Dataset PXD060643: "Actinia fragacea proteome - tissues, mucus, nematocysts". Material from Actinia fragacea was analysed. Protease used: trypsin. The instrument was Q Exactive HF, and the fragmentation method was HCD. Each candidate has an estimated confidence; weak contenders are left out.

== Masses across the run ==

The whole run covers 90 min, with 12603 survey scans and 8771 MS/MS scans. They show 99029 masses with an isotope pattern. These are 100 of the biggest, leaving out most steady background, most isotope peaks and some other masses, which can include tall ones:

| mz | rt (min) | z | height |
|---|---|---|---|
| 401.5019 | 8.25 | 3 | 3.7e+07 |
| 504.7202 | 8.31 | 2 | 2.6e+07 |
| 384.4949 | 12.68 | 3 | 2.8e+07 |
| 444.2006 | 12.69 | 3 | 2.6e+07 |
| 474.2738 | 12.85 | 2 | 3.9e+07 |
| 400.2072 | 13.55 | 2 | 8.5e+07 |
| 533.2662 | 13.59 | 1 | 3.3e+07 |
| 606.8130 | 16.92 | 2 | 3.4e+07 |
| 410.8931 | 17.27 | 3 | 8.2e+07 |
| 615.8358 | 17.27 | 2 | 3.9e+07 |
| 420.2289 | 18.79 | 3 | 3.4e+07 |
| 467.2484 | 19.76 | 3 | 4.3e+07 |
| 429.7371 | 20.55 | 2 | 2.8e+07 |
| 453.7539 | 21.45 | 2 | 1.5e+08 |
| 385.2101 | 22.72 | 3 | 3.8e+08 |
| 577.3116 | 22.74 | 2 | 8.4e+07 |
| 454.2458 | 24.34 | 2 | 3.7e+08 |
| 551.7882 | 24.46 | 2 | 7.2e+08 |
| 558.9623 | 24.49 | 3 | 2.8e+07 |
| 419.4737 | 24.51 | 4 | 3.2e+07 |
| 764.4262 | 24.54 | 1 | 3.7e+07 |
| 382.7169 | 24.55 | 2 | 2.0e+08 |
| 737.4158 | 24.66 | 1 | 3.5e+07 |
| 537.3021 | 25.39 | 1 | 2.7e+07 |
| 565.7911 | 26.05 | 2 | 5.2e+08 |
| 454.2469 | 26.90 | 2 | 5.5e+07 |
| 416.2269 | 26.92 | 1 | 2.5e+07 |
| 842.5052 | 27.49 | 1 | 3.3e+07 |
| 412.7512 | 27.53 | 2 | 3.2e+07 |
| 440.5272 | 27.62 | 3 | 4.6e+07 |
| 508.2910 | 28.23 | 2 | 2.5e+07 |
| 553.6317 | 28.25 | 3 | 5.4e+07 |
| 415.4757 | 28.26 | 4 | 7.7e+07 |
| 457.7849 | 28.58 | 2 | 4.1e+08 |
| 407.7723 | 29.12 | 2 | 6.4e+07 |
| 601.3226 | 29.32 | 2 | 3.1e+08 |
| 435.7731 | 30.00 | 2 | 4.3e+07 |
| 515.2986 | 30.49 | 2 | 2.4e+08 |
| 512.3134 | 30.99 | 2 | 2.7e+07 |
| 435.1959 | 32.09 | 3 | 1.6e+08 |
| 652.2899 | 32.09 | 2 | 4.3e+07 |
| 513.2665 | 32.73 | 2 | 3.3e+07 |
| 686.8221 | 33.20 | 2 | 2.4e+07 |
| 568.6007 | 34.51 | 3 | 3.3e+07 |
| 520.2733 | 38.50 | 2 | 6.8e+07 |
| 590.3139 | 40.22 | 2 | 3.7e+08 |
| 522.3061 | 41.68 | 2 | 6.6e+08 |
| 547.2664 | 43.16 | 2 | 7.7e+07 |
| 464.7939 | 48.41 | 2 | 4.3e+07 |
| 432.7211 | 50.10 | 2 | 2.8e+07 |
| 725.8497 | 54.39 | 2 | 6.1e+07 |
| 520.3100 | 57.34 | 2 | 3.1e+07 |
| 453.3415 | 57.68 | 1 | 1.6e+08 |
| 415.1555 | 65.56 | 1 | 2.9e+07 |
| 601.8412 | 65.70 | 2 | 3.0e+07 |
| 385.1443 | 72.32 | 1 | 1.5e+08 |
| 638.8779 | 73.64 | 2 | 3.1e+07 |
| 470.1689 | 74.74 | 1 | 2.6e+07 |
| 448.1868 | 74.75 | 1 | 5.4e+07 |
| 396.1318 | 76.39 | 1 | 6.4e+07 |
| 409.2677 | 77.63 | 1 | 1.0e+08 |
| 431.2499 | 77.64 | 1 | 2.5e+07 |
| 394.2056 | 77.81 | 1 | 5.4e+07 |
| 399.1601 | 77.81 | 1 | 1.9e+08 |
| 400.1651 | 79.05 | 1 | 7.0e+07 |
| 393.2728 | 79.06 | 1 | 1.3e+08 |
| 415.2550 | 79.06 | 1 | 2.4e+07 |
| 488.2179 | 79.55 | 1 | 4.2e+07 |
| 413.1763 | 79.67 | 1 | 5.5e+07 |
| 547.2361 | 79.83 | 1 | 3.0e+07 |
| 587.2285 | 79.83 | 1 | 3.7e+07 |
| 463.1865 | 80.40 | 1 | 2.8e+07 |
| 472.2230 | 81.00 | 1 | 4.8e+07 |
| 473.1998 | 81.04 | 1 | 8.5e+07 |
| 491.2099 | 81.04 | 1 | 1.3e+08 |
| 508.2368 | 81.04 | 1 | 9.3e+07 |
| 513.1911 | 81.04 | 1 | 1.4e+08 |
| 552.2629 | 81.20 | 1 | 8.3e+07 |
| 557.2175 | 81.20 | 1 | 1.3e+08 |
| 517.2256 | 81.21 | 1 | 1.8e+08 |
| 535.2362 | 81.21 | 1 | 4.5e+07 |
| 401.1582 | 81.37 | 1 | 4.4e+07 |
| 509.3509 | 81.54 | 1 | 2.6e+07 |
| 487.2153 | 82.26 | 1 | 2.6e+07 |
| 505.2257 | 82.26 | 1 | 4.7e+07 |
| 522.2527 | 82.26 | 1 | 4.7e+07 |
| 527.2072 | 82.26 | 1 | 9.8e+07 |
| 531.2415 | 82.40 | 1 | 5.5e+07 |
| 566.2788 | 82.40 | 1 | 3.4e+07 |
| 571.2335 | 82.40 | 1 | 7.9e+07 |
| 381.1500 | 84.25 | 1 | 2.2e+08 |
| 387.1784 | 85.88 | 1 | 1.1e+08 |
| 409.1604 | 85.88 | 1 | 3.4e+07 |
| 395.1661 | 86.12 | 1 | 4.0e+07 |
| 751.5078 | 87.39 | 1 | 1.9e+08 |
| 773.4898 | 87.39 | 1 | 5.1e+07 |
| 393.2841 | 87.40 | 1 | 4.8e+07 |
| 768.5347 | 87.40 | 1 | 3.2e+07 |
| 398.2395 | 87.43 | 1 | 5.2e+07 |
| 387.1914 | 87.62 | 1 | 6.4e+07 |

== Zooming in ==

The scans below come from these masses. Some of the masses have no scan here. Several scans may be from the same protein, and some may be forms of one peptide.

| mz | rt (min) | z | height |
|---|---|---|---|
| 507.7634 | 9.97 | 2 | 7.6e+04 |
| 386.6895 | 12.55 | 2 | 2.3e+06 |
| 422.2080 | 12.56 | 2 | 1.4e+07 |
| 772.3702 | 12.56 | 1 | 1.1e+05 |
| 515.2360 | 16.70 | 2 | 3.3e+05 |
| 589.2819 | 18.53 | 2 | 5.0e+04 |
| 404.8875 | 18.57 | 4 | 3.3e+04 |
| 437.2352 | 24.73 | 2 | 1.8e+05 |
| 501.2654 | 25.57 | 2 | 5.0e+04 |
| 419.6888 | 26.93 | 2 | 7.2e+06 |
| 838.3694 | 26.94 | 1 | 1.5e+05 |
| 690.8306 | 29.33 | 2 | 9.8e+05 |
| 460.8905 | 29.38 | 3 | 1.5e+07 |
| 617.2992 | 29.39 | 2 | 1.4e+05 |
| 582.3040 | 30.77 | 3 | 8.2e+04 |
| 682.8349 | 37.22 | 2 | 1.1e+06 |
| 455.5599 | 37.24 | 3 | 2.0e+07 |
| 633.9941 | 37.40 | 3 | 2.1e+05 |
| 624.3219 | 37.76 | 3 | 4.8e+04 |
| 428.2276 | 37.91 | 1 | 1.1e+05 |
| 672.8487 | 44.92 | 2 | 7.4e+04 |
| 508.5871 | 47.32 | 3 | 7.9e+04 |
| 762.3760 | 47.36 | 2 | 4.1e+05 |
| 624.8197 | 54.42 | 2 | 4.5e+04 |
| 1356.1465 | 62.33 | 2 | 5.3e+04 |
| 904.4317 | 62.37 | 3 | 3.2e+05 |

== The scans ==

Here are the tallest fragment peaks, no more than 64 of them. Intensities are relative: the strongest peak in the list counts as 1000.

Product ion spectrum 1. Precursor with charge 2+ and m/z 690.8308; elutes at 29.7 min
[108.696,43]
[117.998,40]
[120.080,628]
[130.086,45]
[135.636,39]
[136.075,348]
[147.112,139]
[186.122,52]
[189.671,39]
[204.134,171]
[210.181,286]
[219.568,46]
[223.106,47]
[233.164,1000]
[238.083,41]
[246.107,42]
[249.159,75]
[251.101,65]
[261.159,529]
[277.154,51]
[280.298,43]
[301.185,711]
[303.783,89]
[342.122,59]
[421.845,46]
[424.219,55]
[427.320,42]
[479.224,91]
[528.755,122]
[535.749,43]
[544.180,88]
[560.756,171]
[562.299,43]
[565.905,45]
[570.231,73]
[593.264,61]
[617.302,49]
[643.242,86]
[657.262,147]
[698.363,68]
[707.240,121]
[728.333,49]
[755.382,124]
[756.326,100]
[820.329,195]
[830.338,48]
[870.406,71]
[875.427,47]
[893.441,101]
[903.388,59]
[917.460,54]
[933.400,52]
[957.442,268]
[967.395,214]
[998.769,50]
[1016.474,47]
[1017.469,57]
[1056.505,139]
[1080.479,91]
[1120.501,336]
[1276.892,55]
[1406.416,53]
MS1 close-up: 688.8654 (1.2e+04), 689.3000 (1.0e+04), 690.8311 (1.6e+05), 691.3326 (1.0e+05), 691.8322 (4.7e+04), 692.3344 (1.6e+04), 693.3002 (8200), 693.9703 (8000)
Labelled peaks: 147.112 = y1 +K; 204.134 = y2 +G; 301.185 = y3 +P; 698.363 = y6 +HM[Oxidation]I; 755.382 = y7 +G; 870.406 = y8 +D; 957.442 = y9 +S; 479.224 = y9 2+; 1120.501 = y10 +Y; 560.756 = y10 2+; 617.302 = y11 2+ +L; 261.159 = b2 +FL; 424.219 = b3 +Y; 967.395 = b8; 1080.479 = b9 +I; 130.086 = y1-NH3; 186.122 = y2-H2O; 893.441 = y9-CH4SO; 1056.505 = y10-CH4SO; 528.755 = y10-CH4SO 2+; 1016.474 = b9-CH4SO; 233.164 = a2; 223.106 = internal YS-CO; 249.159 = internal LY-CO; 251.101 = internal YS; 277.154 = internal LY; 342.122 = internal GHM[Oxidation]; 120.080 = immonium F; 136.075 = immonium Y; 1017.469 = b9-CH4SO iso1
Candidate: FLYSDGHM[Oxidation]IPGK, 0.99

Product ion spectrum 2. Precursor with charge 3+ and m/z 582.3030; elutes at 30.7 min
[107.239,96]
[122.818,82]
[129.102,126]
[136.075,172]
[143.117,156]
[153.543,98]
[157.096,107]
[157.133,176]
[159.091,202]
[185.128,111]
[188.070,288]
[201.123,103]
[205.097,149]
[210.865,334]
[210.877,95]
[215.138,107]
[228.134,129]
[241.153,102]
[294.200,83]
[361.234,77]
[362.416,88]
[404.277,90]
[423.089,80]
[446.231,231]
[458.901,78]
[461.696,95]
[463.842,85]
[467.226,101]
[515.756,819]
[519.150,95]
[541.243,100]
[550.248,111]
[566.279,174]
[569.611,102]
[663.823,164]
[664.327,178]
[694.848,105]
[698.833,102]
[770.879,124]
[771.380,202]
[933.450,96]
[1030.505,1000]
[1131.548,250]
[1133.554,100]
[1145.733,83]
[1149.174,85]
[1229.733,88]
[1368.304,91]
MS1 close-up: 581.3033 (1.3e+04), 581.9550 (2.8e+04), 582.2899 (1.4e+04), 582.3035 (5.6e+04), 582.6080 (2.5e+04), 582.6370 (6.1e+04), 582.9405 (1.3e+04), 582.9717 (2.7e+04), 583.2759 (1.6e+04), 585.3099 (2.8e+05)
Labelled peaks: 446.231 = y4; 933.450 = y8; 467.226 = y8 2+; 1030.505 = y9 +P; 515.756 = y9 2+; 1131.548 = y10 +T; 566.279 = y10 2+; 694.848 = y13 2+ +SGL; 157.096 = b2 +VG; 129.102 = a2
Candidate: VGISSGLTPGK[Carbamidomethyl]MNPSSR, 0.35; or other, 0.65

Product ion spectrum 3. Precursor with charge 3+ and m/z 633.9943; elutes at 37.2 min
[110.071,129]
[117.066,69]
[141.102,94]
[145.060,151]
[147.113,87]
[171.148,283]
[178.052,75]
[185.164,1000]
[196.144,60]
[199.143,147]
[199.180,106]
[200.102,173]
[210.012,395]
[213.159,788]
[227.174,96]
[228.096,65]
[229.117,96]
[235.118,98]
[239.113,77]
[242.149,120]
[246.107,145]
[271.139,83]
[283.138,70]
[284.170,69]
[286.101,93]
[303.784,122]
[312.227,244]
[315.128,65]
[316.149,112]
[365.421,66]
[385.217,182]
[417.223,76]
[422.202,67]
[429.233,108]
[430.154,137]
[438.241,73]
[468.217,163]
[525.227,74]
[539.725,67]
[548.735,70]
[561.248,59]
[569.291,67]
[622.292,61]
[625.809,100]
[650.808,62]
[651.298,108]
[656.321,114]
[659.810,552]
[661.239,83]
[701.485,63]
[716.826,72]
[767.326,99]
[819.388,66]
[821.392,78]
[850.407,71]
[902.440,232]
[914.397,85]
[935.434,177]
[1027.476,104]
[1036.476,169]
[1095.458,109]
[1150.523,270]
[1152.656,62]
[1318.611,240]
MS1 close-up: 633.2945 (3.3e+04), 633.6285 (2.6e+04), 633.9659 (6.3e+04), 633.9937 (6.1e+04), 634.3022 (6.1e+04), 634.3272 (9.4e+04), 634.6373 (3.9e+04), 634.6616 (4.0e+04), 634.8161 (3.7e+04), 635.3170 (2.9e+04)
Labelled peaks: 147.113 = y1 +K; 284.170 = y2 +H; 385.217 = y3 +T; 821.392 = y6 +C[Carbamidomethyl]YI; 935.434 = y7 +N; 468.217 = y7 2+; 1036.476 = y8 +T; 1150.523 = y9 +N; 1318.611 = y11 +PA; 659.810 = y11 2+; 716.826 = y12 2+ +N; 213.159 = b2 +VL; 312.227 = b3 +V; 650.808 = y11-H2O 2+; 651.298 = y11-NH3 2+; 185.164 = a2; 171.148 = internal VV-CO; 199.143 = internal VV; 239.113 = internal TH; 271.139 = internal VGN; 283.138 = internal NPA; 110.071 = immonium H
Candidate: VLVVGNPANTNC[Carbamidomethyl]YITHK, 0.99

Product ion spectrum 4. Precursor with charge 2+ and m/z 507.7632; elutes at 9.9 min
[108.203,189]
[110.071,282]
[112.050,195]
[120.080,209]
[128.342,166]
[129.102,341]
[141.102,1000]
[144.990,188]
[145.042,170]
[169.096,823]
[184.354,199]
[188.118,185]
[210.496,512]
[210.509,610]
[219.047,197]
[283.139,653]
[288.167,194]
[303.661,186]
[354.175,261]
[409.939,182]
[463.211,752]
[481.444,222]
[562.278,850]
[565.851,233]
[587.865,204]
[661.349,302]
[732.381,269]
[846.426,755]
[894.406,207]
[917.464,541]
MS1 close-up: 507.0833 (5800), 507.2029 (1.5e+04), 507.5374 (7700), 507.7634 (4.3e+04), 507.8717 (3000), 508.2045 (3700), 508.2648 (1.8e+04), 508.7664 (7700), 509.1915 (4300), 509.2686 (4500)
Labelled peaks: 463.211 = y5; 562.278 = y6 +V; 661.349 = y7 +V; 732.381 = y8 +A; 846.426 = y9 +N; 917.464 = y10 +A; 169.096 = b2 +PA; 283.139 = b3 +N; 354.175 = b4 +A; 129.102 = y1-H2O; 141.102 = a2
Candidate: PANAVVGGSDK, 0.99

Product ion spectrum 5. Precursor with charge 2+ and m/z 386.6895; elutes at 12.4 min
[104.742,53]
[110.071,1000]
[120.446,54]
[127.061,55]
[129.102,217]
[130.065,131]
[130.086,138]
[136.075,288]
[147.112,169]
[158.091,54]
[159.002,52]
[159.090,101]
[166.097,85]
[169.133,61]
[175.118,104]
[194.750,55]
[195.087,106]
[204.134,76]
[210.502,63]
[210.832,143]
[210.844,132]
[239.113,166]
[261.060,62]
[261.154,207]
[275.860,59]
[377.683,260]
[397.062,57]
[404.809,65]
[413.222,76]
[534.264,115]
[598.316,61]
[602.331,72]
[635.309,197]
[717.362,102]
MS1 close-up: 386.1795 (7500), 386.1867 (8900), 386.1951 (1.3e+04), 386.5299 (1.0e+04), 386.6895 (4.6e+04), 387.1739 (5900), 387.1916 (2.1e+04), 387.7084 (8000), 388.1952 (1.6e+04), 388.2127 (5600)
Labelled peaks: 147.112 = y1 +K; 204.134 = y2 +G; 261.154 = y3 +G; 534.264 = y5 +SW; 635.309 = y6 +T; 239.113 = b2 +HT; 129.102 = y1-H2O; 130.086 = y1-NH3; 377.683 = p-H2O 2+; 110.071 = immonium H; 159.090 = immonium W
Candidate: HTSWGGK, 0.98

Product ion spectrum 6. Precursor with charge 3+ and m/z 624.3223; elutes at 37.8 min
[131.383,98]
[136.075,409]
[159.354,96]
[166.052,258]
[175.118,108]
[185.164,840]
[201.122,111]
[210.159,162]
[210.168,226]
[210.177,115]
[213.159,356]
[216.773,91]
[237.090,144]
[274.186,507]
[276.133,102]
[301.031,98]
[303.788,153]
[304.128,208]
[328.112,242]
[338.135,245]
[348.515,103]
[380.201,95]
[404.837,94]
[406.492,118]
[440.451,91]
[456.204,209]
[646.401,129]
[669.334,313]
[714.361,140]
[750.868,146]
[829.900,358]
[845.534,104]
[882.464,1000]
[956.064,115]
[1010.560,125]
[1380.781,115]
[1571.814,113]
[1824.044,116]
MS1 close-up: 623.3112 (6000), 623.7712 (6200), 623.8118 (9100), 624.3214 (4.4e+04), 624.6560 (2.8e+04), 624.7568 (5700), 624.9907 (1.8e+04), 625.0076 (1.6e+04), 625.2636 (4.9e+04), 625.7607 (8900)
Labelled peaks: 175.118 = y1 +R; 274.186 = y2 +V; 882.464 = y8; 1010.560 = y9 +K; 669.334 = y12 2+ +PDD; 750.868 = y13 2+ +Y; 829.900 = y15 2+ +AS; 213.159 = b2 +VI; 185.164 = a2; 328.112 = internal PDD; 456.204 = internal PDDK; 136.075 = immonium Y
Candidate: VIASYPDDKPAPN[Deamidated]IDVR, 0.80; or other, 0.20

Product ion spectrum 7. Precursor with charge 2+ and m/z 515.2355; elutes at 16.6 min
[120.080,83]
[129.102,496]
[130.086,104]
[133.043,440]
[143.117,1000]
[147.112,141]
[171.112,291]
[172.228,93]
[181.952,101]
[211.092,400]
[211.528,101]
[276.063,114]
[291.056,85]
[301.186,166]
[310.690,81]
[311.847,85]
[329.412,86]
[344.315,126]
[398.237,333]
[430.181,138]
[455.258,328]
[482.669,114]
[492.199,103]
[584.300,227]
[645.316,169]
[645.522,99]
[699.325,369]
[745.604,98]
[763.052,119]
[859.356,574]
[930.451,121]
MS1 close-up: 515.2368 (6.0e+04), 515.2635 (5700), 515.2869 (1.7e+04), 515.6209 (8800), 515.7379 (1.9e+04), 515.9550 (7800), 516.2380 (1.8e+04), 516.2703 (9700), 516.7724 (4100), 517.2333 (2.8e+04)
Labelled peaks: 147.112 = y1 +K; 301.186 = y3 +PG; 398.237 = y4 +P; 455.258 = y5 +G; 584.300 = y6 +E; 699.325 = y7 +D; 859.356 = y8 +C[Carbamidomethyl]; 430.181 = y8 2+; 171.112 = b2 +GI; 129.102 = y1-H2O; 130.086 = y1-NH3; 143.117 = a2; 276.063 = internal C[Carbamidomethyl]D; 133.043 = immonium C(cam)
Candidate: GIC[Carbamidomethyl]DEGPPGK, 0.99

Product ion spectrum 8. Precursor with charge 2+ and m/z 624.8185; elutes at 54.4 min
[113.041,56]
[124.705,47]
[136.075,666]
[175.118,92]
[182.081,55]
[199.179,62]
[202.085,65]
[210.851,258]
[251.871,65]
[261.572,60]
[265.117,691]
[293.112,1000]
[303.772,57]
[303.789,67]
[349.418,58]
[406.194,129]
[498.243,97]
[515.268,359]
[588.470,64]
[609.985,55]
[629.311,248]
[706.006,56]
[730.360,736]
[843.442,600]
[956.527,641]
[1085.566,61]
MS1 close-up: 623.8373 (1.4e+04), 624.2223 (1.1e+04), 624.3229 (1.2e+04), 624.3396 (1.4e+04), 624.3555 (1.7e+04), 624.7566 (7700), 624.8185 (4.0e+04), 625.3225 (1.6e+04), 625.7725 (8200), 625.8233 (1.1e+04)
Labelled peaks: 175.118 = y1 +R; 515.268 = y4 +PGW; 629.311 = y5 +N; 730.360 = y6 +T; 843.442 = y7 +L; 956.527 = y8 +I; 1085.566 = y9 +E; 293.112 = b2 +YE; 406.194 = b3 +I; 498.243 = y4-NH3; 265.117 = a2; 136.075 = immonium Y
Candidate: YEILTNPGWR, 0.99

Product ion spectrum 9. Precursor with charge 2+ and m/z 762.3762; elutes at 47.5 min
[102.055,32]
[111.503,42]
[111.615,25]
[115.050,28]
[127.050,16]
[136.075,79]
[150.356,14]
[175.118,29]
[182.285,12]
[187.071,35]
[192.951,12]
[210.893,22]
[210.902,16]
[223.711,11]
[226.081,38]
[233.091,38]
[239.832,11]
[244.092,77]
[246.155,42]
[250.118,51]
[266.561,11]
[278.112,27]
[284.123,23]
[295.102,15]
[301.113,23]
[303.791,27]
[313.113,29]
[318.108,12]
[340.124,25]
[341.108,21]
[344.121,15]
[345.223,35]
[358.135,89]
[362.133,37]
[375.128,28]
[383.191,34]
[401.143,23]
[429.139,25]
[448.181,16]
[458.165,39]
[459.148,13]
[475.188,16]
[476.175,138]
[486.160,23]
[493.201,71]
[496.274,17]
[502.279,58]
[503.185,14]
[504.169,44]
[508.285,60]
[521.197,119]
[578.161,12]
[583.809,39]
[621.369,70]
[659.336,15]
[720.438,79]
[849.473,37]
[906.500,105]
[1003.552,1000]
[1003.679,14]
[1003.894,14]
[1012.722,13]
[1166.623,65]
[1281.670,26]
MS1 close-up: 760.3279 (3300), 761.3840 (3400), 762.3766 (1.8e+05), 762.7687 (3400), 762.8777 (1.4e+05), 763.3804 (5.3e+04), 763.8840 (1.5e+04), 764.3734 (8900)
Labelled peaks: 175.118 = y1 +R; 246.155 = y2 +A; 345.223 = y3 +V; 508.285 = y4 +Y; 621.369 = y5 +L; 720.438 = y6 +V; 849.473 = y7 +E; 906.500 = y8 +G; 1003.552 = y9 +P; 502.279 = y9 2+; 1166.623 = y10 +Y; 583.809 = y10 2+; 115.050 = b2 +GG; 244.092 = b3 +E; 358.135 = b4 +N; 521.197 = b5 +Y; 226.081 = b3-H2O; 340.124 = b4-H2O; 341.108 = b4-NH3; 503.185 = b5-H2O; 504.169 = b5-NH3; 493.201 = a5; 187.071 = internal GE; 250.118 = internal NY-CO; 278.112 = internal NY; 284.123 = internal PGE; 301.113 = internal GEN; 383.191 = internal PGEV; 496.274 = internal PGEVL; 659.336 = internal PGEVLY; 102.055 = immonium E; 136.075 = immonium Y
Candidate: GGENYPGEVLYVAR, 0.99

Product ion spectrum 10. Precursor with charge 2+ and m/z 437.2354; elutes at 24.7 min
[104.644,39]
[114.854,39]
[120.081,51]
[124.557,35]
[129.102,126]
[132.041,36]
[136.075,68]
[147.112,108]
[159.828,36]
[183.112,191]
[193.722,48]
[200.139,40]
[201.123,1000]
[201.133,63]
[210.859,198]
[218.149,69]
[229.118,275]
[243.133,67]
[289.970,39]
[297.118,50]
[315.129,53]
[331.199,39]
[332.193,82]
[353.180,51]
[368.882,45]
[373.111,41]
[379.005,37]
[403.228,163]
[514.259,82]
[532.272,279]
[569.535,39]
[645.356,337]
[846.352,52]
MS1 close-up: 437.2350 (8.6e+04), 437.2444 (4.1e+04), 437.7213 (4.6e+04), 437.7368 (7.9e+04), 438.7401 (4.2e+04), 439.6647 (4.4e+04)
Labelled peaks: 147.112 = y1 +K; 218.149 = y2 +A; 332.193 = y3 +N; 403.228 = y4 +A; 532.272 = y5 +E; 645.356 = y6 +L; 229.118 = b2 +DL; 129.102 = y1-H2O; 200.139 = y2-H2O; 514.259 = y5-H2O; 201.123 = a2; 243.133 = internal LE; 297.118 = internal EAN-H2O; 315.129 = internal EAN
Candidate: DLLEANAK, 0.99

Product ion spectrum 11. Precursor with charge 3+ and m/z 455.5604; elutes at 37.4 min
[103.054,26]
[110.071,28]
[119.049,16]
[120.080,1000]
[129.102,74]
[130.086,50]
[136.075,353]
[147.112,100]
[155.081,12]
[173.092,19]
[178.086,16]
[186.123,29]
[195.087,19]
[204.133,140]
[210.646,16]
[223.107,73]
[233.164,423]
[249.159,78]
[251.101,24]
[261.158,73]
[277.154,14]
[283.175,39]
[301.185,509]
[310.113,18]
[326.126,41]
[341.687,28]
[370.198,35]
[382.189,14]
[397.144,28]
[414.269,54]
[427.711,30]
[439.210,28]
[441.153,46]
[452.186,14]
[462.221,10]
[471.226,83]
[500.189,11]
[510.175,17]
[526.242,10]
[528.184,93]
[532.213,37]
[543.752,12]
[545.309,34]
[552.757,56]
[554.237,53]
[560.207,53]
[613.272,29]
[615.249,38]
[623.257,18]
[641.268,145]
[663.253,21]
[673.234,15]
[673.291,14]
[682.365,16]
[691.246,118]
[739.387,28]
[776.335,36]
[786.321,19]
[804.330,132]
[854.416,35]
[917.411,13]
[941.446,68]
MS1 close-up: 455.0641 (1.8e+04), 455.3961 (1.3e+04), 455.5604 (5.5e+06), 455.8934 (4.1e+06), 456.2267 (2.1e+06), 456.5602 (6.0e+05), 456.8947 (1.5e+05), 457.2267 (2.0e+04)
Against scan 1, the neutral mass is about 15.99 Da lighter. Shared peaks include that scan's b2, y1, y2 and y3. Moved by the same mass, divided by the ion's charge: scan 1's y6 to 682.365, y7 to 739.387, y8 to 854.416, y9 to 941.446, y9 2+ to 471.226.
Labelled peaks: 147.112 = y1 +K; 204.133 = y2 +G; 301.185 = y3 +P; 414.269 = y4 +I; 545.309 = y5 +M; 682.365 = y6 +H; 341.687 = y6 2+; 739.387 = y7 +G; 370.198 = y7 2+; 854.416 = y8 +D; 427.711 = y8 2+; 941.446 = y9 +S; 471.226 = y9 2+; 552.757 = y10 2+ +Y; 261.158 = b2 +FL; 129.102 = y1-H2O; 130.086 = y1-NH3; 186.123 = y2-H2O; 283.175 = y3-H2O; 462.221 = y9-H2O 2+; 543.752 = y10-H2O 2+; 233.164 = a2; 155.081 = internal PG; 195.087 = internal GH; 223.107 = internal YS-CO; 249.159 = internal LY-CO; 251.101 = internal YS; 277.154 = internal LY; 310.113 = internal DGH; 326.126 = internal GHM; 382.189 = internal HMI; 397.144 = internal SDGH; 439.210 = internal GHMI; 441.153 = internal DGHM; 110.071 = immonium H; 120.080 = immonium F; 136.075 = immonium Y
Candidate: FLYSDGHMIPGK, 0.99

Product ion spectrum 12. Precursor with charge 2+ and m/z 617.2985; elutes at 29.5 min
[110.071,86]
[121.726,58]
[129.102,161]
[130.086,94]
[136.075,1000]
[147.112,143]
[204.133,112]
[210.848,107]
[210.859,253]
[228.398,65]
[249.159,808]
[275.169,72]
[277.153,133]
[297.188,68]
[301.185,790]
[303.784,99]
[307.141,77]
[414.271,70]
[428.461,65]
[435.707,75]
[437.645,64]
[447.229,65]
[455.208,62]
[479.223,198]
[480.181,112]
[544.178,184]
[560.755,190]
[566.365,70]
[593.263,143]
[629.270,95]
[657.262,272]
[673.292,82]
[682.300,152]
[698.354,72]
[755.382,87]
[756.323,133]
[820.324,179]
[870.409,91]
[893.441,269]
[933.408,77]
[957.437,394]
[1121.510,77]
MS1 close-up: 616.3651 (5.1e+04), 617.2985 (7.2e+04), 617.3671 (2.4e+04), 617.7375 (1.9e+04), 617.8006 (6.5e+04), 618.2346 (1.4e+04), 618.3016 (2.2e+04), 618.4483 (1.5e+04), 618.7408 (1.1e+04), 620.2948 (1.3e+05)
Compared with scan 1, this peptide measures about 147.06 Da lighter. The peaks in common include scan 1's y2, y3, y6, y7, y8, y9, y9 2+ and y10 2+. Shifted by that mass: that scan's b3 to 277.153 (b2 here), b8 to 820.324 (b7 here), b9 to 933.408 (b8 here).
Labelled peaks: 147.112 = y1 +K; 204.133 = y2 +G; 301.185 = y3 +P; 414.271 = y4 +I; 698.354 = y6 +HM[Oxidation]; 755.382 = y7 +G; 870.409 = y8 +D; 435.707 = y8 2+; 957.437 = y9 +S; 479.223 = y9 2+; 560.755 = y10 2+ +Y; 277.153 = b2 +LY; 673.292 = b6; 820.324 = b7 +M[Oxidation]; 933.408 = b8 +I; 129.102 = y1-H2O; 130.086 = y1-NH3; 893.441 = y9-CH4SO; 756.323 = b7-CH4SO; 249.159 = a2; 110.071 = immonium H; 136.075 = immonium Y
Candidate: LYSDGHM[Oxidation]IPGK, 0.98

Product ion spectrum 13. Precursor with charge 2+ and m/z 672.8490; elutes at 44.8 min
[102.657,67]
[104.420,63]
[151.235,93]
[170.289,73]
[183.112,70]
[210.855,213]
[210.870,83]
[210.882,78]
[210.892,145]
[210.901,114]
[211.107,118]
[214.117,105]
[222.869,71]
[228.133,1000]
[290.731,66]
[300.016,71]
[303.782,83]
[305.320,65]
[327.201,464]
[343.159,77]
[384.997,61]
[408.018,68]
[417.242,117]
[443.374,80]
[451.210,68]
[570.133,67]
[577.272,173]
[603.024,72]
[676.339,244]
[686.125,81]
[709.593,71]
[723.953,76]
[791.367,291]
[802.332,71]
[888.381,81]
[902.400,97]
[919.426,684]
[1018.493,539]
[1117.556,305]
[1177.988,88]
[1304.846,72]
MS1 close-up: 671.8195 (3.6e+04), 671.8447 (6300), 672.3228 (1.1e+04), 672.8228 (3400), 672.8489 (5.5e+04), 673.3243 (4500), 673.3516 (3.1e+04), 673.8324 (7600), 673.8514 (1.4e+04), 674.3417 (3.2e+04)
Labelled peaks: 417.242 = y3 +LER; 577.272 = y4 +C[Carbamidomethyl]; 676.339 = y5 +V; 791.367 = y6 +D; 919.426 = y7 +Q; 1018.493 = y8 +V; 1117.556 = y9 +V; 228.133 = b2 +LN; 327.201 = b3 +V; 902.400 = y7-NH3; 451.210 = y7-H2O 2+; 211.107 = b2-NH3; 214.117 = internal NV; 343.159 = internal VQD
Candidate: LNVVQDVC[Carbamidomethyl]LER, 0.99

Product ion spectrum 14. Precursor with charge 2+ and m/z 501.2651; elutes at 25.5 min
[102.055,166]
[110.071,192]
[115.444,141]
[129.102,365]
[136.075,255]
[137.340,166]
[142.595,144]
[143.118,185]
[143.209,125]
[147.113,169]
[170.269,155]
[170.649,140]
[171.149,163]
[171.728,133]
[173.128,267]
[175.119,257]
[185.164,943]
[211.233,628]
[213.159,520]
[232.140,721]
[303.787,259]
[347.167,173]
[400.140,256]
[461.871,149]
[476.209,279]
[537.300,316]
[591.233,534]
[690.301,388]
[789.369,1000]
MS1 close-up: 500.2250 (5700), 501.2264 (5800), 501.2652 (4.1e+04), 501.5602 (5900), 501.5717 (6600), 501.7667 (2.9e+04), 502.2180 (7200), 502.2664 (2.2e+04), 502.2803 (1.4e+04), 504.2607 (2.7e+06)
Labelled peaks: 175.119 = y1 +R; 232.140 = y2 +G; 347.167 = y3 +N[Deamidated]; 476.209 = y4 +E; 591.233 = y5 +D; 690.301 = y6 +V; 789.369 = y7 +V; 213.159 = b2 +LV; 185.164 = a2; 102.055 = immonium E
Candidate: LVVVDEN[Deamidated]GR, 0.99

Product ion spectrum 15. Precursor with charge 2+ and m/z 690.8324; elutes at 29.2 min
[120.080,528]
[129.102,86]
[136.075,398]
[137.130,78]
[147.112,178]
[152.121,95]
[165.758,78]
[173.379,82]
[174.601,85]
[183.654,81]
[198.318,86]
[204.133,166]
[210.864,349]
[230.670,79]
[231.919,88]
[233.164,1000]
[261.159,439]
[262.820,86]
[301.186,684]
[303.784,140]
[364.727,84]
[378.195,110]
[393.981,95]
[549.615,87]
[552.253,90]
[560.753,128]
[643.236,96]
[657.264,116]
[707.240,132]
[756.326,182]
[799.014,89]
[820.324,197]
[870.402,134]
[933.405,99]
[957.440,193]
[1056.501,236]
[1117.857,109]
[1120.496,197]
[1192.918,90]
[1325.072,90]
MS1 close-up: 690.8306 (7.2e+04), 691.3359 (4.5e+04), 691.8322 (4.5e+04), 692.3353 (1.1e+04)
The same precursor as scan 1. The peaks in common include that scan's b2, y1, y2, y3, y8, y9, y10 and y10 2+.
Labelled peaks: 147.112 = y1 +K; 204.133 = y2 +G; 301.186 = y3 +P; 378.195 = y7 2+; 870.402 = y8 +D; 957.440 = y9 +S; 1120.496 = y10 +Y; 560.753 = y10 2+; 261.159 = b2 +FL; 129.102 = y1-H2O; 1056.501 = y10-CH4SO; 233.164 = a2; 120.080 = immonium F; 136.075 = immonium Y
Candidate: FLYSDGHM[Oxidation]IPGK, 0.95

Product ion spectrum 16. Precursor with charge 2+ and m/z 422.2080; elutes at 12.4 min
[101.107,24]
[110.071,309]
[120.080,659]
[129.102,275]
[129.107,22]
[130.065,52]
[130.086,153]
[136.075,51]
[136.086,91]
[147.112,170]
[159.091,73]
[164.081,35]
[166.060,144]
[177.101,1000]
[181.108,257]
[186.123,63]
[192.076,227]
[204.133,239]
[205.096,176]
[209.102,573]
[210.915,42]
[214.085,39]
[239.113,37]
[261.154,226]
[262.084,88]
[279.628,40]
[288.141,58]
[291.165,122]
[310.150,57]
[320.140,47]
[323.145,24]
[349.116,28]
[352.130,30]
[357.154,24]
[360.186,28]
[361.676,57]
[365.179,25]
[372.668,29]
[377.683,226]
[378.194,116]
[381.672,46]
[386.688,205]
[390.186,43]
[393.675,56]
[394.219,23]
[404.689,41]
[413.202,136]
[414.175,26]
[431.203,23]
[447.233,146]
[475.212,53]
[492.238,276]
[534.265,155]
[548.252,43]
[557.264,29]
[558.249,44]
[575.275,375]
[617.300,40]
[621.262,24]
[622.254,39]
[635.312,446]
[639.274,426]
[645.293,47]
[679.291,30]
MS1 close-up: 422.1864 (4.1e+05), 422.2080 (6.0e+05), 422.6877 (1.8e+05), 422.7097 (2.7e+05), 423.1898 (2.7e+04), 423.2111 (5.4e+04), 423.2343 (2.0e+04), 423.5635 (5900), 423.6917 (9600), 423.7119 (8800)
Against scan 5, this peptide measures about 71.04 Da heavier. The two peak together, so the shorter may have broken off the longer in the ion source. The peaks in common include that scan's y1, y2, y3, y5 and y6. Shifted by that mass: scan 5's b2 to 310.150 (b3 here).
Labelled peaks: 147.112 = y1 +K; 204.133 = y2 +G; 261.154 = y3 +G; 447.233 = y4 +W; 534.265 = y5 +S; 635.312 = y6 +T; 386.688 = y7 2+ +H; 209.102 = b2 +AH; 310.150 = b3 +T; 129.102 = y1-H2O; 130.086 = y1-NH3; 186.123 = y2-H2O; 617.300 = y6-H2O; 377.683 = y7-H2O 2+; 679.291 = b7-H2O; 181.108 = a2; 413.202 = p-H2O 2+; 101.107 = immonium K; 110.071 = immonium H; 159.091 = immonium W
Candidate: AHTSWGGK, 0.99

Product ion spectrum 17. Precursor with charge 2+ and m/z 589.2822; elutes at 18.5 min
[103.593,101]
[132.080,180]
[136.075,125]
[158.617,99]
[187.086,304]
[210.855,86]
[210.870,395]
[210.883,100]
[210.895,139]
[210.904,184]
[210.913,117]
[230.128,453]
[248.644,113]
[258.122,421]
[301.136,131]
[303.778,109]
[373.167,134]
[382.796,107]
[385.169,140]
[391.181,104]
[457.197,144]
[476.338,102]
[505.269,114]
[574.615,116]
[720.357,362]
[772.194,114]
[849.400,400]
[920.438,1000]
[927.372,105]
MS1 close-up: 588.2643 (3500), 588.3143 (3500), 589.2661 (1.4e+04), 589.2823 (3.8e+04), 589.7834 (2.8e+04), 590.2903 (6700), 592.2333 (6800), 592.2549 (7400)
Labelled peaks: 505.269 = y5; 720.357 = y7 +SQ; 849.400 = y8 +E; 920.438 = y9 +A; 258.122 = b2 +AW; 230.128 = a2
Candidate: AWAESQATSAR, 0.90

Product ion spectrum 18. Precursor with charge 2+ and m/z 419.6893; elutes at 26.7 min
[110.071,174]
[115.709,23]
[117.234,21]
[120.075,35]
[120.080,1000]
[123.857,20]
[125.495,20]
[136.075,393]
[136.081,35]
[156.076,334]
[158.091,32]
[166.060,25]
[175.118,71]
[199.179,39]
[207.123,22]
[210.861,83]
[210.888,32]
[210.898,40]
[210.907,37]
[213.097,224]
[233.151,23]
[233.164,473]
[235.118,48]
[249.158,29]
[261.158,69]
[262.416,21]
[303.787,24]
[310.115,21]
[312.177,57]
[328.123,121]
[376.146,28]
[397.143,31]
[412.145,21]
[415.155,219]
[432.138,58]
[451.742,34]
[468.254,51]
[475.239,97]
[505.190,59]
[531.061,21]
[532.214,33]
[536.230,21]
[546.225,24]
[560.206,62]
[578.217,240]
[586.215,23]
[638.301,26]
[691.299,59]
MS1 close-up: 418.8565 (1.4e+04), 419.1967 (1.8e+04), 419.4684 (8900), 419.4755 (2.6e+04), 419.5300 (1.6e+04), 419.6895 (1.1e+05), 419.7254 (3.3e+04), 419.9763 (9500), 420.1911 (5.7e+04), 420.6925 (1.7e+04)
Against scan 11, this peptide measures about 526.30 Da lighter. Recurring here: scan 11's b2. Moved by the same mass: that scan's y6 to 156.076 (y1 here), y7 to 213.097 (y2 here), y8 to 328.123 (y3 here), y9 to 415.155 (y4 here).
Labelled peaks: 156.076 = y1 +H; 213.097 = y2 +G; 328.123 = y3 +D; 415.155 = y4 +S; 578.217 = y5 +Y; 691.299 = y6 +L; 261.158 = b2 +FL; 310.115 = y3-H2O; 397.143 = y4-H2O; 560.206 = y5-H2O; 233.164 = a2; 110.071 = immonium H; 120.080 = immonium F; 136.075 = immonium Y
Candidate: FLYSDGH, 0.99

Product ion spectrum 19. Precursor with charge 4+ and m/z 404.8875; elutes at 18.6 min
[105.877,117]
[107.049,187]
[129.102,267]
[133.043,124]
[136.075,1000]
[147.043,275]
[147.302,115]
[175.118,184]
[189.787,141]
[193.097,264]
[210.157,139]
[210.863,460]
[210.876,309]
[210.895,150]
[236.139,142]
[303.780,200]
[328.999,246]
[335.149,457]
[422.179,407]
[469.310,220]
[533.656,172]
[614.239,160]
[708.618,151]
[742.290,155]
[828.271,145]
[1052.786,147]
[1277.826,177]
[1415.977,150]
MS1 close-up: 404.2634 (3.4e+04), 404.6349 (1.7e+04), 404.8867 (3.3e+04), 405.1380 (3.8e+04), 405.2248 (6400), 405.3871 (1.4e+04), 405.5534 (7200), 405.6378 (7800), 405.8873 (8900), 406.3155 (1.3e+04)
Labelled peaks: none made
Candidate: not identified

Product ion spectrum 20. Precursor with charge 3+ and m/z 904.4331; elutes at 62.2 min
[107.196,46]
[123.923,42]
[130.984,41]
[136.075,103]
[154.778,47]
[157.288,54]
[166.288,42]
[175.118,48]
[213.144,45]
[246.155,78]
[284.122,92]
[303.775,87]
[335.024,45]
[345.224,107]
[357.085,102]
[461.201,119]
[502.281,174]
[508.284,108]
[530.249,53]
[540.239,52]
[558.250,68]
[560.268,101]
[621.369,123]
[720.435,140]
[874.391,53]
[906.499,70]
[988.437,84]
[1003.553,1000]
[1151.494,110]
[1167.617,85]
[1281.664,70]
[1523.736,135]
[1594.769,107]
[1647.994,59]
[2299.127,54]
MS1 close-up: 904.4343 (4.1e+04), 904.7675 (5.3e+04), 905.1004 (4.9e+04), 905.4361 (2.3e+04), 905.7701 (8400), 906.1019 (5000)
Against scan 9, this peptide measures about 1187.54 Da heavier. The peaks in common include scan 9's y2, y3, y4, y5, y6, y8, y9 and y9 2+.
Labelled peaks: 175.118 = y1 +R; 246.155 = y2 +A; 345.224 = y3 +V; 508.284 = y4 +Y; 621.369 = y5 +L; 720.435 = y6 +V; 906.499 = y8 +GE; 1003.553 = y9 +P; 502.281 = y9 2+; 1523.736 = y14; 1594.769 = y15 +A; 558.250 = b6; 540.239 = b6-H2O; 284.122 = internal PGE; 461.201 = internal PEYA; 560.268 = internal PEYAV; 136.075 = immonium Y
Candidate: ASN[Deamidated]GQVPEYAVAGGENYPGEVLYVAR, 0.85; or ASNGQ[Deamidated]VPEYAVAGGENYPGEVLYVAR, 0.05

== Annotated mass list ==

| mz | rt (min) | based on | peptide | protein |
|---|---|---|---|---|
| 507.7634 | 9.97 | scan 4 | PANAVVGGSDK | Natterin-4-like (A0A6P8IY19) |
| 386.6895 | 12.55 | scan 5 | HTSWGGK | Natterin-4-like (A0A6P8IY19) |
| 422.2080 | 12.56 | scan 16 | AHTSWGGK | Natterin-4-like (A0A6P8IY19) |
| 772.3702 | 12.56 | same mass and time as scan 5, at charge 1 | HTSWGGK | Natterin-4-like (A0A6P8IY19) |
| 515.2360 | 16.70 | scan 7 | GIC[Carbamidomethyl]DEGPPGK | Uncharacterized protein LOC116297541 (A0A6P8I287) |
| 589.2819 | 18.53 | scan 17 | AWAESQATSAR | Uncharacterized protein LOC116298982 (A0A6P8I668) |
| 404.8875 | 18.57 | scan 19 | no label | - |
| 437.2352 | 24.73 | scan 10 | DLLEANAK | Malate dehydrogenase (A0A6P8HEL0) |
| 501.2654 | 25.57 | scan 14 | LVVVDEN[Deamidated]GR | Nucleoredoxin-like protein 2 (A0A6P8IE83) |
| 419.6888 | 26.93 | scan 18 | FLYSDGH | Natterin-4-like (A0A6P8IY19) |
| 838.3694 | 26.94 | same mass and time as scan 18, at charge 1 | FLYSDGH | Natterin-4-like (A0A6P8IY19) |
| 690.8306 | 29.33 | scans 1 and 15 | FLYSDGHM[Oxidation]IPGK | Natterin-4-like (A0A6P8IY19) |
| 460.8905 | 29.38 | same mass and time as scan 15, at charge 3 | FLYSDGHM[Oxidation]IPGK | Natterin-4-like (A0A6P8IY19) |
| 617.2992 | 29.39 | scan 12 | LYSDGHM[Oxidation]IPGK | Natterin-4-like (A0A6P8IY19) |
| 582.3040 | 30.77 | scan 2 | VGISSGLTPGK[Carbamidomethyl]MNPSSR (only a guess) | Natterin-4-like (A0A6P8IY19), if the peptide is right |
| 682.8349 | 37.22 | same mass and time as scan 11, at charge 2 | FLYSDGHMIPGK | Natterin-4-like (A0A6P8IY19) |
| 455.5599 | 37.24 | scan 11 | FLYSDGHMIPGK | Natterin-4-like (A0A6P8IY19) |
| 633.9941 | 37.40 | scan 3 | VLVVGNPANTNC[Carbamidomethyl]YITHK | Malate dehydrogenase (A0A6P8HEL0) |
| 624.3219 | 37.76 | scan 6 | VIASYPDDKPAPN[Deamidated]IDVR (uncertain) | Complement C3-like isoform X1 (A0A6P8J3B6), if the peptide is right |
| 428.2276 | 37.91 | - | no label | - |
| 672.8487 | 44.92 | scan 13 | LNVVQDVC[Carbamidomethyl]LER | Uncharacterized protein LOC116298982 (A0A6P8I668) |
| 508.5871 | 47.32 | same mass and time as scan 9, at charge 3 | GGENYPGEVLYVAR | Natterin-4-like (A0A6P8IY19) |
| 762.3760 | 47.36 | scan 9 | GGENYPGEVLYVAR | Natterin-4-like (A0A6P8IY19) |
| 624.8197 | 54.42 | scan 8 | YEILTNPGWR | Natterin-4-like (A0A6P8IY19) |
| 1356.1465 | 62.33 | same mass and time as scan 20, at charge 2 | ASN[Deamidated]GQVPEYAVAGGENYPGEVLYVAR | Natterin-4-like (A0A6P8IY19) |
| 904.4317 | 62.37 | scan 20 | ASN[Deamidated]GQVPEYAVAGGENYPGEVLYVAR | Natterin-4-like (A0A6P8IY19) |

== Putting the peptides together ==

- Scans 1, 4, 5, 8, 9, 11, 12, 15, 16, 18 and 20: 9 peptides of Natterin-4-like (LOC116306141, A0A6P8IY19, Actinia tenebrosa). These scans cover residues 32-57, 76-83, 90-99, 113-123 and 132-143 of its 204 residues. Scan 2 may belong here too.
- Scans 3 and 10: 2 peptides of Malate dehydrogenase (LOC116288374, A0A6P8HEL0, Actinia tenebrosa). These scans cover residues 100-107 and 126-142 of its 333 residues.
- Scans 13 and 17: 2 peptides of Uncharacterized protein LOC116298982 (LOC116298982, A0A6P8I668, Actinia tenebrosa). These scans cover residues 37-47 and 125-135 of its 230 residues.